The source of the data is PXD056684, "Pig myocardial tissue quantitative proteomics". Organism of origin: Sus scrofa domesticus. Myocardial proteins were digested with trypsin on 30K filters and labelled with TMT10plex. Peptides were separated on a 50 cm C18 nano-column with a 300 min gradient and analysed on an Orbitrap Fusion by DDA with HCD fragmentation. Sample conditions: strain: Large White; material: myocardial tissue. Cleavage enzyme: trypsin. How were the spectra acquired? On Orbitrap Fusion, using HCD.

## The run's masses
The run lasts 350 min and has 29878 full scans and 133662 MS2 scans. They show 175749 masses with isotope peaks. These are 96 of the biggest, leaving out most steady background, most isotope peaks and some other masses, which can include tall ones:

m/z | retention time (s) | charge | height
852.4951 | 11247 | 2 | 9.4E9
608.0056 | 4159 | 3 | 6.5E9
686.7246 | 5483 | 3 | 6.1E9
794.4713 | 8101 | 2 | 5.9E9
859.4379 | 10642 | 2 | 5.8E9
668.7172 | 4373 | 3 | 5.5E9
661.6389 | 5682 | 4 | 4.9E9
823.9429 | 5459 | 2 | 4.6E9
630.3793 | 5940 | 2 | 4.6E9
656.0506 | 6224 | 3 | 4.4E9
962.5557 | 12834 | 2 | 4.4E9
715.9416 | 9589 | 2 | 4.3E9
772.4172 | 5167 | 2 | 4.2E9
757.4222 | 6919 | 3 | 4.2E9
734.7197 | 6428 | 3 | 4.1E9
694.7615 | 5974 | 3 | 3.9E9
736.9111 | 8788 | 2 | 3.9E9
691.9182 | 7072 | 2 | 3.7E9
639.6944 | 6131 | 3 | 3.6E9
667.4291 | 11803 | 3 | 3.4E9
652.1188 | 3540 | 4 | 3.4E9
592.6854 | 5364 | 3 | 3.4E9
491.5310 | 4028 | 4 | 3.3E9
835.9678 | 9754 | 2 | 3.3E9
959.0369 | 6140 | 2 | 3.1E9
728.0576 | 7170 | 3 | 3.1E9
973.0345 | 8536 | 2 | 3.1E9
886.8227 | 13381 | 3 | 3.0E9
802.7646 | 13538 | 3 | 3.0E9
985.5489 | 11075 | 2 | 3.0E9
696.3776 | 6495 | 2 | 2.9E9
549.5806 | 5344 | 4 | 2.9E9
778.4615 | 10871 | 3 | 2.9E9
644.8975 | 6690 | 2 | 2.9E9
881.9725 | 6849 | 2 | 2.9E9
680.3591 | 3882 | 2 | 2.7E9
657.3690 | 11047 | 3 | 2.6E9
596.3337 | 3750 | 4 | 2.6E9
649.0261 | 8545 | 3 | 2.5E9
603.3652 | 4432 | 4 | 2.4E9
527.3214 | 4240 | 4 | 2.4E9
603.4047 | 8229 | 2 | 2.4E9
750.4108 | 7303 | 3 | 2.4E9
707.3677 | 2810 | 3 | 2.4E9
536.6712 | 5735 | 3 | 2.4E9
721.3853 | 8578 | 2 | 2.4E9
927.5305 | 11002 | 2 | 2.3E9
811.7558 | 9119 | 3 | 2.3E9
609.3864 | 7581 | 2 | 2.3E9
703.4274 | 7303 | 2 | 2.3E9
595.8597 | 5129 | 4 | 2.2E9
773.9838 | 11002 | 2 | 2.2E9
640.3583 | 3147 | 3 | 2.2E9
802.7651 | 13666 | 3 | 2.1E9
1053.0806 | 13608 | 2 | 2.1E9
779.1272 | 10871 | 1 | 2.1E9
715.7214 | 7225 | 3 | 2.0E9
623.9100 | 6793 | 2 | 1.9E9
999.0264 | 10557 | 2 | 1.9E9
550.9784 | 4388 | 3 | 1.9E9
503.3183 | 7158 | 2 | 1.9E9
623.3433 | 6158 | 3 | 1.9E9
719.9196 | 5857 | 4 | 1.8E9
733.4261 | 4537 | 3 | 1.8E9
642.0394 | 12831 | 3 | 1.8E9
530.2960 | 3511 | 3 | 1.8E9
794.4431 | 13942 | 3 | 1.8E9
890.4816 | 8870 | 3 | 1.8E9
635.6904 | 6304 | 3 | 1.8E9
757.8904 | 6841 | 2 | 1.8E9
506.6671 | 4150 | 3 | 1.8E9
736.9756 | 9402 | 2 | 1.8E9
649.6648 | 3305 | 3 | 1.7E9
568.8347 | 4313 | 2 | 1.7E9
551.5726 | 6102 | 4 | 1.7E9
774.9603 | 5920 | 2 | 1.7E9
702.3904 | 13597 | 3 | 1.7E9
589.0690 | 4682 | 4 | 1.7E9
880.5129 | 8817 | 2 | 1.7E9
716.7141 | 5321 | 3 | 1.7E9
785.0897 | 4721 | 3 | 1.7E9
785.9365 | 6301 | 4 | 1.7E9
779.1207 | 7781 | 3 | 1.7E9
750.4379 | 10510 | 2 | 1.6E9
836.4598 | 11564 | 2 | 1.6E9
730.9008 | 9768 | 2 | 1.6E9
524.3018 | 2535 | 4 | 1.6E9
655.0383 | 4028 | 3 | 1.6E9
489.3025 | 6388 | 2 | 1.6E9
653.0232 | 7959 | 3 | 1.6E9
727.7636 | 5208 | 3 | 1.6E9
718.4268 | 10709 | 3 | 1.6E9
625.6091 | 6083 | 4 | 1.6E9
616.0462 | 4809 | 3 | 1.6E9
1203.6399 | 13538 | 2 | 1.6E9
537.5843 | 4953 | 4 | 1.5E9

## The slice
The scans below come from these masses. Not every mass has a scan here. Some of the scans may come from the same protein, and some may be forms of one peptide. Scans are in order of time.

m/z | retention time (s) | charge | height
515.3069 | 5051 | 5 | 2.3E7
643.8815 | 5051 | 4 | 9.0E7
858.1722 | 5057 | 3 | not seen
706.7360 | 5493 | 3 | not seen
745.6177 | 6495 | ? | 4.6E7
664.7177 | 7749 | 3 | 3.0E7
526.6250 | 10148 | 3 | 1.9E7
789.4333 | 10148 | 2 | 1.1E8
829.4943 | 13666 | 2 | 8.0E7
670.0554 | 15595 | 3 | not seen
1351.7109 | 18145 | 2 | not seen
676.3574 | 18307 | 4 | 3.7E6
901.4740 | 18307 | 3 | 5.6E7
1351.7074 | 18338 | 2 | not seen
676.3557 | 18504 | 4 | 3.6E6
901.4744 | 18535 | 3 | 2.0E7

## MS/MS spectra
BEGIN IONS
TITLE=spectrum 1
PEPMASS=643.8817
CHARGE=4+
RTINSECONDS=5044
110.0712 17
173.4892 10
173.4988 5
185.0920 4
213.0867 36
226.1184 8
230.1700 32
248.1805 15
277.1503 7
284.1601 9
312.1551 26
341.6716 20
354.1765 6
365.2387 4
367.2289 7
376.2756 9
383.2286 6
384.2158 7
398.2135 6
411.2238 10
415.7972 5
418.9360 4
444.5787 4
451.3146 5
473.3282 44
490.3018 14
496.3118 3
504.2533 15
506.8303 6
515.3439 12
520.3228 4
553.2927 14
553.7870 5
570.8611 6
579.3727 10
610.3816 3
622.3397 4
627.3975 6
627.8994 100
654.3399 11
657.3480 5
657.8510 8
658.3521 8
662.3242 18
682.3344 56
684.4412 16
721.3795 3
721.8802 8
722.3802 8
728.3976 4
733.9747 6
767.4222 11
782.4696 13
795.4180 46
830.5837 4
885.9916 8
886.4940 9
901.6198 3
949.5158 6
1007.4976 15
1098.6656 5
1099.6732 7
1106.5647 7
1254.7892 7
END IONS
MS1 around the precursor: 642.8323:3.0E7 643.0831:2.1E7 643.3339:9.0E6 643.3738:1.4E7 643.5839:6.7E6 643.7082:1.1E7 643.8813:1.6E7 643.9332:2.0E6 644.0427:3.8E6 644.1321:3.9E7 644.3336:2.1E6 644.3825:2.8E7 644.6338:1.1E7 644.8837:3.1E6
Assignment: [+229.1629]-HGEEIPDVVLPQQAK[+229.1629]PK[+229.1629]
Chance of being right: 0.99
Protein: Myomesin 2 (MYOM2, A0A8D1E6J6)
Identified fragments: 376.2756 = y1, 473.3282 = y2, 830.5837 = y3, 415.7972 = y3++, 901.6198 = y4, 451.3146 = y4++, 515.3439 = y5++, 579.3727 = y6++, 1254.7892 = y7, 627.8994 = y7++, 418.9360 = y7+++, 684.4412 = y8++, 733.9747 = y9++, 367.2289 = b1, 553.2927 = b3, 277.1503 = b3++, 682.3344 = b4, 341.6716 = b4++, 795.4180 = b5, 398.2135 = b5++, 1007.4976 = b7, 504.2533 = b7++, 1106.5647 = b8, 553.7870 = b8++, 506.8303 = y5-NH3++, 570.8611 = y6-NH3++, 654.3399 = a4, 767.4222 = a5, 185.0920 = PD-CO internal, 213.0867 = PD internal, 226.1184 = PQ internal, 312.1551 = PDV internal, 354.1765 = PQQ internal, 411.2238 = PDVV internal, 782.4696 = PQQAK[+229.1629] internal, 110.0712 = imm. H, 230.1700 = intact tag

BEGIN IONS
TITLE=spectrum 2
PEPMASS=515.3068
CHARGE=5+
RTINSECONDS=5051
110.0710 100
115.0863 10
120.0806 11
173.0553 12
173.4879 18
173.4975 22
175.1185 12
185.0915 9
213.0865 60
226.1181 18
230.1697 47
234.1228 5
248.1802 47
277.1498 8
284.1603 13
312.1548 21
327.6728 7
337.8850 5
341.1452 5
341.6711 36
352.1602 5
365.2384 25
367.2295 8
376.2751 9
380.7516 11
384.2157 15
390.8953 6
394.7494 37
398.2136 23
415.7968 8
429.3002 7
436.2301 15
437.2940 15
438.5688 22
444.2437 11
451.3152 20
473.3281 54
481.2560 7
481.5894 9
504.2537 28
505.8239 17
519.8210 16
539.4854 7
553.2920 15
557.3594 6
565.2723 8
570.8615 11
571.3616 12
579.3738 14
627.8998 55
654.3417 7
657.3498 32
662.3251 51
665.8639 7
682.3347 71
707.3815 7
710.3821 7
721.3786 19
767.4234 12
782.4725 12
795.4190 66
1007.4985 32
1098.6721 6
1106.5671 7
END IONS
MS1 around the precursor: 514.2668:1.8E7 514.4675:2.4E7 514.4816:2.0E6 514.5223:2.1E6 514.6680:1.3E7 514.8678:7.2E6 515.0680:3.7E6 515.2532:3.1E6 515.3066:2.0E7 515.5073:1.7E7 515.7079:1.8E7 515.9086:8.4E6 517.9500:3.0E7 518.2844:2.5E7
The same neutral mass as scan 1, at another charge and at about the same time. Recurring here: scan 1's b7++, b8, y1, y2, y3++, y4++, y6++ and y7++.
Assignment: [+229.1629]-HGEEIPDVVLPQQAK[+229.1629]PK[+229.1629]
Chance of being right: 0.99
Protein: Myomesin 2 (MYOM2, A0A8D1E6J6)
Identified fragments: 376.2751 = y1, 473.3281 = y2, 415.7968 = y3++, 451.3152 = y4++, 579.3738 = y6++, 627.8998 = y7++, 367.2295 = b1, 553.2920 = b3, 277.1498 = b3++, 682.3347 = b4, 341.6711 = b4++, 795.4190 = b5, 398.2136 = b5++, 1007.4985 = b7, 504.2537 = b7++, 1106.5671 = b8, 570.8615 = y6-NH3++, 654.3417 = a4, 767.4234 = a5, 185.0915 = PD-CO internal, 213.0865 = PD internal, 226.1181 = PQ internal, 312.1548 = PDV internal, 429.3002 = AK[+229.1629] internal, 557.3594 = QAK[+229.1629] internal, 782.4725 = PQQAK[+229.1629] internal, 110.0710 = imm. H, 230.1697 = intact tag, 571.3616 = y6-NH3++ isotope

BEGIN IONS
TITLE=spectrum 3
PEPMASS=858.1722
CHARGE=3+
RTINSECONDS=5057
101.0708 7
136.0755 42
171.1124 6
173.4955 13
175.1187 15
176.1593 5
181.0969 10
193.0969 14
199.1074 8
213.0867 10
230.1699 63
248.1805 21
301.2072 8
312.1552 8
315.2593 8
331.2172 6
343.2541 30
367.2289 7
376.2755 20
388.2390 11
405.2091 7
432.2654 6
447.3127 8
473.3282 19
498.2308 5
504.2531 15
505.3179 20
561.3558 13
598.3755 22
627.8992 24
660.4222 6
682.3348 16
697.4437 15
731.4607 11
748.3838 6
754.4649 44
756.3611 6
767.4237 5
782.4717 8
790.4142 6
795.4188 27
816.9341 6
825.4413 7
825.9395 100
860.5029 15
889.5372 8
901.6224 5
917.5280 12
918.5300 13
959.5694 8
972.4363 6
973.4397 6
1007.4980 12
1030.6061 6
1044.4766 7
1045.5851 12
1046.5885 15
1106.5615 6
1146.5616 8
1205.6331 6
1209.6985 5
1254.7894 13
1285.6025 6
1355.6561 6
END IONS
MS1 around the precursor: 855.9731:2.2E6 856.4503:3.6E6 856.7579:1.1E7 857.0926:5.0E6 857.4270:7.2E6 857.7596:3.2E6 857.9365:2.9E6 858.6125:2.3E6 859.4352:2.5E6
The same neutral mass as scan 2, at another charge and at about the same time. Shared peaks include that scan's b4, b5, b7, b7++, b8, y1, y2 and y7++.
Assignment: [+229.1629]-HGEEIPDVVLPQQAK[+229.1629]PK[+229.1629]
Chance of being right: 0.99
Protein: Myomesin 2 (MYOM2, A0A8D1E6J6)
Identified fragments: 376.2755 = y1, 473.3282 = y2, 901.6224 = y4, 1254.7894 = y7, 627.8992 = y7++, 367.2289 = b1, 682.3348 = b4, 795.4188 = b5, 1007.4980 = b7, 504.2531 = b7++, 1106.5615 = b8, 1205.6331 = b9, 767.4237 = a5, 312.1552 = PDV internal, 782.4717 = PQQAK[+229.1629] internal, 101.0708 = imm. Q, 230.1699 = intact tag

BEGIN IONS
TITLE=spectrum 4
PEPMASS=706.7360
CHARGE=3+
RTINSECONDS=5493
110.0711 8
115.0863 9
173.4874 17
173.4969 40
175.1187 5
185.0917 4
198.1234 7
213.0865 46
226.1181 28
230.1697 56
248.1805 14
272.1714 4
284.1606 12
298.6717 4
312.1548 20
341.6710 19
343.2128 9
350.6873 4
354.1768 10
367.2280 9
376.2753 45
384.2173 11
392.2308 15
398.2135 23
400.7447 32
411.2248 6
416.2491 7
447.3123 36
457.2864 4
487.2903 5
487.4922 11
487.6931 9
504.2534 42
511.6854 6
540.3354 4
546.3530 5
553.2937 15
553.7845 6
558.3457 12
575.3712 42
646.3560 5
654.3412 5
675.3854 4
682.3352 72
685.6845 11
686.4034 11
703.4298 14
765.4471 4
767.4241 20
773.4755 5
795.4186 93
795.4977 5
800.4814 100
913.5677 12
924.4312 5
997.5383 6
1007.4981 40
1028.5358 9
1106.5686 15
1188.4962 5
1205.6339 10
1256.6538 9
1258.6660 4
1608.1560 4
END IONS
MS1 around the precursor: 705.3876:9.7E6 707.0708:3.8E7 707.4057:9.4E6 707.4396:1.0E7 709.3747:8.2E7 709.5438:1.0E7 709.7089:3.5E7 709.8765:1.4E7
Relative to scan 3, this peptide measures about 454.31 Da lighter. The peaks in common include scan 3's b1, b4, b5, b7, b7++, b8, b9 and y1. Shifted by that mass, divided by the ion's charge: that scan's y4 to 447.3123 (y2 here), y7 to 800.4814 (y5 here), y7++ to 400.7447 (y5++ here).
Assignment: [+229.1629]-HGEEIPDVVLPQQAK[+229.1629]
Chance of being right: 0.99
Protein: Myomesin 2 (MYOM2, A0A8D1E6J6)
Identified fragments: 376.2753 = y1, 447.3123 = y2, 575.3712 = y3, 703.4298 = y4, 800.4814 = y5, 400.7447 = y5++, 913.5677 = y6, 457.2864 = y6++, 367.2280 = b1, 553.2937 = b3, 682.3352 = b4, 341.6710 = b4++, 795.4186 = b5, 398.2135 = b5++, 1007.4981 = b7, 504.2534 = b7++, 1106.5686 = b8, 553.7845 = b8++, 1205.6339 = b9, 558.3457 = y3-NH3, 686.4034 = y4-NH3, 392.2308 = y5-NH3++, 654.3412 = a4, 767.4241 = a5, 185.0917 = PD-CO internal, 198.1234 = PQ-CO internal, 213.0865 = PD internal, 226.1181 = PQ internal, 312.1548 = PDV internal, 354.1768 = PQQ internal, 411.2248 = PDVV internal, 110.0711 = imm. H, 230.1697 = intact tag

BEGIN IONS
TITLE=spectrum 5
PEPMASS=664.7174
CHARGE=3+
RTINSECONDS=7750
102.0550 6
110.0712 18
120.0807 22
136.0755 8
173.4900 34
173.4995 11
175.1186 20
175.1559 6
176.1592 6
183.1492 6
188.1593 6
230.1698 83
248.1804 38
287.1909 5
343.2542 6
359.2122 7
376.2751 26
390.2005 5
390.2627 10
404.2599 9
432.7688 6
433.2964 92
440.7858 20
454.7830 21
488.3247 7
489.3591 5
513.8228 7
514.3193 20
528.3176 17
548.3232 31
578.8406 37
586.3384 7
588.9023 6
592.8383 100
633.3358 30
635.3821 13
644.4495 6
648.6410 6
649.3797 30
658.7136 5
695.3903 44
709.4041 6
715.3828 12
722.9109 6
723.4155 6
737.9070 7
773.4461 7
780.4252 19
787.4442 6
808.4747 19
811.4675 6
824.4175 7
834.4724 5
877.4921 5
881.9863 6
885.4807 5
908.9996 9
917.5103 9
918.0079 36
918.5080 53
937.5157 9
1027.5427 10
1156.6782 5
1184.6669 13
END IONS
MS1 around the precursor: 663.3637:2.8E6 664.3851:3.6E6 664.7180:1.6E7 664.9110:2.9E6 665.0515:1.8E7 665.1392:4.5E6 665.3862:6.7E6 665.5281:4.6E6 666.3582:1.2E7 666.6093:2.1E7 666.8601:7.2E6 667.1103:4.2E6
Assignment: [+229.1629]-GK[+229.1629]YTFEIFDGK[+229.1629]
Chance of being right: 0.99
Protein: Myomesin 2 (MYOM2, A0A8D1E6J6)
Identified fragments: 376.2751 = y1, 433.2964 = y2, 548.3232 = y3, 695.3903 = y4, 808.4747 = y5, 937.5157 = y6, 287.1909 = b1, 644.4495 = b2, 404.2599 = b3++, 454.7830 = b4++, 528.3176 = b5++, 1184.6669 = b6, 592.8383 = b6++, 649.3797 = b7++, 722.9109 = b8++, 780.4252 = b9++, 1156.6782 = a6, 658.7136 = p-H2O+++, 390.2005 = FEI internal, 102.0550 = imm. E, 120.0807 = imm. F, 136.0755 = imm. Y, 230.1698 = intact tag, 723.4155 = b8++ isotope

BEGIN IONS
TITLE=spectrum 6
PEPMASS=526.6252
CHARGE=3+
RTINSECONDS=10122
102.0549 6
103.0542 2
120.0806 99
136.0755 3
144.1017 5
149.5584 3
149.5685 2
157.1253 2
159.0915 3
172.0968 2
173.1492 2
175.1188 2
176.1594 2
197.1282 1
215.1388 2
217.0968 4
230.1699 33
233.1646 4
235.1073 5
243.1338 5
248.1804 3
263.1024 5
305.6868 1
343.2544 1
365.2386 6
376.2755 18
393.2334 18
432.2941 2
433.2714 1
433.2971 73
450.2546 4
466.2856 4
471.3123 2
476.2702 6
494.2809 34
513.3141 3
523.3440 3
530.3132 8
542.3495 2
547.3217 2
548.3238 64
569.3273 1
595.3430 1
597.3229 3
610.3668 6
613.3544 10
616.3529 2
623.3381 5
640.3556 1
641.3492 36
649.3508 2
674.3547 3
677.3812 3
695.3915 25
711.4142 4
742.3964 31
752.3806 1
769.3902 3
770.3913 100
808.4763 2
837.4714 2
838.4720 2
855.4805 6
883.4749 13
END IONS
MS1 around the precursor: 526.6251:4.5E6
Relative to scan 5, this peptide measures about 414.28 Da lighter. Recurring here: that scan's y1, y2, y3, y4 and y5. Moved by the same mass: scan 5's b6 to 770.3913 (b4 here).
Assignment: [+229.1629]-YTFEIFDGK[+229.1629]
Chance of being right: 0.99
Protein: Myomesin 2 (MYOM2, A0A8D1E6J6)
Identified fragments: 376.2755 = y1, 433.2971 = y2, 548.3238 = y3, 695.3915 = y4, 808.4763 = y5, 393.2334 = b1, 494.2809 = b2, 641.3492 = b3, 770.3913 = b4, 883.4749 = b5, 530.3132 = y3-H2O, 677.3812 = y4-H2O, 476.2702 = b2-H2O, 623.3381 = b3-H2O, 752.3806 = b4-H2O, 365.2386 = a1, 466.2856 = a2, 613.3544 = a3, 742.3964 = a4, 855.4805 = a5, 215.1388 = EI-CO internal, 235.1073 = FD-CO internal, 243.1338 = EI internal, 263.1024 = FD internal, 102.0549 = imm. E, 120.0806 = imm. F, 136.0755 = imm. Y, 230.1699 = intact tag

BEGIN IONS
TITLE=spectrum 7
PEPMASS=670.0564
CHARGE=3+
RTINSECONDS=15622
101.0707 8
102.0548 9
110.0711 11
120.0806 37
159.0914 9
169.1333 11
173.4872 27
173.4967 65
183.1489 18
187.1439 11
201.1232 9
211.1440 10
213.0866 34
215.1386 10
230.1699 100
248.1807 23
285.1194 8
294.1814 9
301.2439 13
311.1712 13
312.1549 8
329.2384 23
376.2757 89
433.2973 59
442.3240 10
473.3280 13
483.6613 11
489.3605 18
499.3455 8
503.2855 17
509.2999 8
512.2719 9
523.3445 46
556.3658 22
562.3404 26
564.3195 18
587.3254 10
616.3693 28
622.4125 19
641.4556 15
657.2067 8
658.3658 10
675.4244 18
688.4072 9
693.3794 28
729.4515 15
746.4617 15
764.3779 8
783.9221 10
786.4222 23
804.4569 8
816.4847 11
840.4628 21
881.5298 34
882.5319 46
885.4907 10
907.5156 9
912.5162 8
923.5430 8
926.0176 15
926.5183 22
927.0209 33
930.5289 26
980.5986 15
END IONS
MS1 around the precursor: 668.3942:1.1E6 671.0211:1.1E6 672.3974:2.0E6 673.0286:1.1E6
Assignment: unknown

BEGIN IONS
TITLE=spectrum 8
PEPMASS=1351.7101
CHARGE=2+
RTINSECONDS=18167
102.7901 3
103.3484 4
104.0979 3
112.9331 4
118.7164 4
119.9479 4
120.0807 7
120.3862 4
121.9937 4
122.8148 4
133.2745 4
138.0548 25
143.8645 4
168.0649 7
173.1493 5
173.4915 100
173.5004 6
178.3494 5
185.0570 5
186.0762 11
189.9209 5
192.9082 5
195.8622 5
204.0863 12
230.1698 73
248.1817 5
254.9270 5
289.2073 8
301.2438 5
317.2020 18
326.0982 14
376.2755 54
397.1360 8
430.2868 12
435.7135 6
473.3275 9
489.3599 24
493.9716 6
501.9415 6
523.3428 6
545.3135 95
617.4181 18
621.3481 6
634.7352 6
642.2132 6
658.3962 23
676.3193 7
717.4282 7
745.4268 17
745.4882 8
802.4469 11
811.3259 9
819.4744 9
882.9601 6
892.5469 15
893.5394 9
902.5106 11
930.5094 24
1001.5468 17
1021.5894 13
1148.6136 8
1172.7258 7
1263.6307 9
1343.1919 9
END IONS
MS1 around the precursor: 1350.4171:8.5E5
Assignment: [+229.1629]-SLDLSGQAFDEAFAEFQQLK[+229.1629]
Chance of being right: 0.99
Protein: Myomesin 2 (MYOM2, A0A8D1E6J6)
Identified fragments: 376.2755 = y1, 489.3599 = y2, 617.4181 = y3, 892.5469 = y5, 1021.5894 = y6, 317.2020 = b1, 430.2868 = b2, 545.3135 = b3, 658.3962 = b4, 745.4268 = b5, 802.4469 = b6, 930.5094 = b7, 1001.5468 = b8, 1148.6136 = b9, 1263.6307 = b10, 289.2073 = a1, 902.5106 = a7, 1343.1919 = p-NH3++, 120.0807 = imm. F, 230.1698 = intact tag

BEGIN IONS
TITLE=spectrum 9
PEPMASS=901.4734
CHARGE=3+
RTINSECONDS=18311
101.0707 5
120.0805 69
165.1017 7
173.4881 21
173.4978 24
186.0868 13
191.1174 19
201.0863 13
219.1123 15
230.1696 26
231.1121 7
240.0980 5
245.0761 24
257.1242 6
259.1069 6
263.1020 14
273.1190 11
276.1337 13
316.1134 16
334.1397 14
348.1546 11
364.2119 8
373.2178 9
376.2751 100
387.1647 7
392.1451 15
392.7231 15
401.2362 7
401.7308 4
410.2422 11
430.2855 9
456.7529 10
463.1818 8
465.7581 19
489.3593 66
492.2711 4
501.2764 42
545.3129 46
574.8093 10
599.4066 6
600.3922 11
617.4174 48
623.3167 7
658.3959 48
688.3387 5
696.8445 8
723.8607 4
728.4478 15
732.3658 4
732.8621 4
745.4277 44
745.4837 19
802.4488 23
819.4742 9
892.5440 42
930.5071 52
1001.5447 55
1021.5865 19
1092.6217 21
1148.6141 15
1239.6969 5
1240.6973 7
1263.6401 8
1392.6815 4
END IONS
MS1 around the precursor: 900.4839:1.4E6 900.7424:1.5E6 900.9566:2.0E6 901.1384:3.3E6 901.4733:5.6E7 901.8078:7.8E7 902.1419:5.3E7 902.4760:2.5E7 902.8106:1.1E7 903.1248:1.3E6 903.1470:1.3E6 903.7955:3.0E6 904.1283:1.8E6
Same neutral mass as scan 8, in a different charge state, but 2 min later. The peaks in common include scan 8's b8, b9, b10, y1, y2, y3, y5 and y6.
Assignment: [+229.1629]-SLDLSGQAFDEAFAEFQQLK[+229.1629]
Chance of being right: 0.99
Protein: Myomesin 2 (MYOM2, A0A8D1E6J6)
Identified fragments: 376.2751 = y1, 489.3593 = y2, 617.4174 = y3, 892.5440 = y5, 1021.5865 = y6, 1092.6217 = y7, 1239.6969 = y8, 430.2855 = b2, 545.3129 = b3, 658.3959 = b4, 745.4277 = b5, 802.4488 = b6, 930.5071 = b7, 1001.5447 = b8, 1148.6141 = b9, 1263.6401 = b10, 1392.6815 = b11, 599.4066 = y3-H2O, 600.3922 = y3-NH3, 728.4478 = y4-NH3, 186.0868 = GQ internal, 191.1174 = AF-CO internal, 201.0863 = EA internal, 219.1123 = AF internal, 245.0761 = DE internal, 257.1242 = QQ internal, 263.1020 = FD internal, 273.1190 = SGQ internal, 276.1337 = FQ internal, 316.1134 = DEA internal, 334.1397 = AFD internal, 348.1546 = EAF internal, 392.1451 = FDE internal, 463.1818 = AFDE internal, 101.0707 = imm. Q, 120.0805 = imm. F, 230.1696 = intact tag, 1240.6973 = y8 isotope

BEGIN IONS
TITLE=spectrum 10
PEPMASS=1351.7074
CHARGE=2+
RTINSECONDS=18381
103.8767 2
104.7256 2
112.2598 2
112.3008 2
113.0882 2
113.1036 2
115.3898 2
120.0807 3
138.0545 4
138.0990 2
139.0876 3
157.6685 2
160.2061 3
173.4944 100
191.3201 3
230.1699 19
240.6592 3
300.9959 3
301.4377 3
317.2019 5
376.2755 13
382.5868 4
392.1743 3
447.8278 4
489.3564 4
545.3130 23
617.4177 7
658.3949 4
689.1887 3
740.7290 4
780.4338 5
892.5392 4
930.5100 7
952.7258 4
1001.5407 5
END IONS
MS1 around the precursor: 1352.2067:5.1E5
Same neutral mass as scan 9, in a different charge state. The peaks in common include scan 9's b3, b4, b7, b8, y1, y2, y3 and y5.
Assignment: [+229.1629]-SLDLSGQAFDEAFAEFQQLK[+229.1629]
Chance of being right: 0.90
Protein: Myomesin 2 (MYOM2, A0A8D1E6J6)
Identified fragments: 376.2755 = y1, 489.3564 = y2, 617.4177 = y3, 892.5392 = y5, 317.2019 = b1, 545.3130 = b3, 658.3949 = b4, 930.5100 = b7, 1001.5407 = b8, 120.0807 = imm. F, 230.1699 = intact tag

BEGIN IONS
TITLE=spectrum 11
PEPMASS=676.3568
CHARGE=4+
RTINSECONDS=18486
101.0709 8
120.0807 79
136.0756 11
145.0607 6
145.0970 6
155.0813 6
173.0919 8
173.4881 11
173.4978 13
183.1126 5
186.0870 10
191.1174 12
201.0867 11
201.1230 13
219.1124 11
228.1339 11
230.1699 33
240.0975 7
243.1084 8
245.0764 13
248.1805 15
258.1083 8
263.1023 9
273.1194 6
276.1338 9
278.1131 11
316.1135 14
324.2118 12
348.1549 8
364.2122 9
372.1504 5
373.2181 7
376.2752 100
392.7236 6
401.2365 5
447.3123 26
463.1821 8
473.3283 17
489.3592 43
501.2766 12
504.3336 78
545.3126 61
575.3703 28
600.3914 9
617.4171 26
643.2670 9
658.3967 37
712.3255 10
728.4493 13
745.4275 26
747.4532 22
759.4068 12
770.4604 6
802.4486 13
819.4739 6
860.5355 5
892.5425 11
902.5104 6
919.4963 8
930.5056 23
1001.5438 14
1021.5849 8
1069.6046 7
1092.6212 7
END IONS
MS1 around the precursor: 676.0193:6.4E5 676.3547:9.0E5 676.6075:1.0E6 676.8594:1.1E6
The same neutral mass as scan 9, in a different charge state, but 3 min later. The peaks in common include scan 9's b7, b8, y1, y2, y3, y5, y6 and y7.
Assignment: [+229.1629]-SLDLSGQAFDEAFAEFQQLK[+229.1629]
Chance of being right: 0.99
Protein: Myomesin 2 (MYOM2, A0A8D1E6J6)
Identified fragments: 376.2752 = y1, 489.3592 = y2, 617.4171 = y3, 892.5425 = y5, 1021.5849 = y6, 1092.6212 = y7, 545.3126 = b3, 658.3967 = b4, 745.4275 = b5, 802.4486 = b6, 930.5056 = b7, 1001.5438 = b8, 600.3914 = y3-NH3, 728.4493 = y4-NH3, 902.5104 = a7, 145.0607 = SG internal, 173.0919 = EA-CO internal, 183.1126 = LS-H2O internal, 186.0870 = GQ internal, 191.1174 = AF-CO internal, 201.0867 = EA internal, 201.1230 = LS internal, 219.1124 = AF internal, 245.0764 = DE internal, 263.1023 = FD internal, 273.1194 = SGQ internal, 276.1338 = FQ internal, 316.1135 = DEA internal, 348.1549 = EAF internal, 463.1821 = AFDE internal, 101.0709 = imm. Q, 120.0807 = imm. F, 230.1699 = intact tag

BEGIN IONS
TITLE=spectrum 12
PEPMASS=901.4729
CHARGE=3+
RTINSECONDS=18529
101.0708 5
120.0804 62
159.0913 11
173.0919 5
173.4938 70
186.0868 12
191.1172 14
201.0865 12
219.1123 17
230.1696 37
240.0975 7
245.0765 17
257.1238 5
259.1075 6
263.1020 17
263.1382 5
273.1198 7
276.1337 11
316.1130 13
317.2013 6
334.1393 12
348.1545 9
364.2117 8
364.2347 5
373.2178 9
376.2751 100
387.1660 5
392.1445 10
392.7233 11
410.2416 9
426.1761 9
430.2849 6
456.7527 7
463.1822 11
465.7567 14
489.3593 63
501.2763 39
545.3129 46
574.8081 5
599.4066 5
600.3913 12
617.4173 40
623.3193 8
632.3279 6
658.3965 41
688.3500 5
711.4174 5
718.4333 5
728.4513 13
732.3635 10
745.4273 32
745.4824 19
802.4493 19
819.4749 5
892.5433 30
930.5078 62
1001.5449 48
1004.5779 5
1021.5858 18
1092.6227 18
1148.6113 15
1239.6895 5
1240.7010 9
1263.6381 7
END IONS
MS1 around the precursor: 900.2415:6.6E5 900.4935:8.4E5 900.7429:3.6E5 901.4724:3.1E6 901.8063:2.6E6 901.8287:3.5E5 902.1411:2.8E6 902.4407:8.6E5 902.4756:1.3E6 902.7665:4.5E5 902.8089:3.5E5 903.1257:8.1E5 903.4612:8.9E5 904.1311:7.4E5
Same neutral mass as scan 11, in a different charge state. The peaks in common include scan 11's b7, b8, y1, y2, y3, y5, y6 and y7.
Assignment: [+229.1629]-SLDLSGQAFDEAFAEFQQLK[+229.1629]
Chance of being right: 0.99
Protein: Myomesin 2 (MYOM2, A0A8D1E6J6)
Identified fragments: 376.2751 = y1, 489.3593 = y2, 617.4173 = y3, 745.4824 = y4, 892.5433 = y5, 1021.5858 = y6, 1092.6227 = y7, 1239.6895 = y8, 317.2013 = b1, 430.2849 = b2, 545.3129 = b3, 658.3965 = b4, 745.4273 = b5, 802.4493 = b6, 930.5078 = b7, 1001.5449 = b8, 1148.6113 = b9, 1263.6381 = b10, 599.4066 = y3-H2O, 600.3913 = y3-NH3, 728.4513 = y4-NH3, 173.0919 = EA-CO internal, 186.0868 = GQ internal, 191.1172 = AF-CO internal, 201.0865 = EA internal, 219.1123 = AF internal, 245.0765 = DE internal, 257.1238 = QQ internal, 263.1020 = FD internal, 273.1198 = SGQ internal, 276.1337 = FQ internal, 316.1130 = DEA internal, 334.1393 = AFD internal, 348.1545 = EAF internal, 392.1445 = FDE internal, 463.1822 = AFDE internal, 101.0708 = imm. Q, 120.0804 = imm. F, 230.1696 = intact tag

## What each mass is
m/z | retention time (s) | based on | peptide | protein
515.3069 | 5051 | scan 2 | [+229.1629]-HGEEIPDVVLPQQAK[+229.1629]PK[+229.1629] | MYOM2
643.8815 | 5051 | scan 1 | [+229.1629]-HGEEIPDVVLPQQAK[+229.1629]PK[+229.1629] | MYOM2
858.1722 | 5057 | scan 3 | [+229.1629]-HGEEIPDVVLPQQAK[+229.1629]PK[+229.1629] | MYOM2
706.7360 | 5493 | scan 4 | [+229.1629]-HGEEIPDVVLPQQAK[+229.1629] | MYOM2
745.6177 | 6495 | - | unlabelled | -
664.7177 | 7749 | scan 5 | [+229.1629]-GK[+229.1629]YTFEIFDGK[+229.1629] | MYOM2
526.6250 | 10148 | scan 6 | [+229.1629]-YTFEIFDGK[+229.1629] | MYOM2
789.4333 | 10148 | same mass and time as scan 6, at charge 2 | [+229.1629]-YTFEIFDGK[+229.1629] | MYOM2
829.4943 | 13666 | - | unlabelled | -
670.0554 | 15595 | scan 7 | unlabelled | -
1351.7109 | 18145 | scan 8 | [+229.1629]-SLDLSGQAFDEAFAEFQQLK[+229.1629] | MYOM2
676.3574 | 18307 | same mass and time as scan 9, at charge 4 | [+229.1629]-SLDLSGQAFDEAFAEFQQLK[+229.1629] | MYOM2
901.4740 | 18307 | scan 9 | [+229.1629]-SLDLSGQAFDEAFAEFQQLK[+229.1629] | MYOM2
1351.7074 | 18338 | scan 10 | [+229.1629]-SLDLSGQAFDEAFAEFQQLK[+229.1629] | MYOM2
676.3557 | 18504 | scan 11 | [+229.1629]-SLDLSGQAFDEAFAEFQQLK[+229.1629] | MYOM2
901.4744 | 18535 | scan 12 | [+229.1629]-SLDLSGQAFDEAFAEFQQLK[+229.1629] | MYOM2

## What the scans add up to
- Scans 1, 2, 3, 4, 5, 6, 8, 9, 10, 11 and 12: 5 peptides of Myomesin 2 (MYOM2, A0A8D1E6J6). These scans cover residues 1321-1331, 1337-1356 and 1460-1476 of its 1484 residues.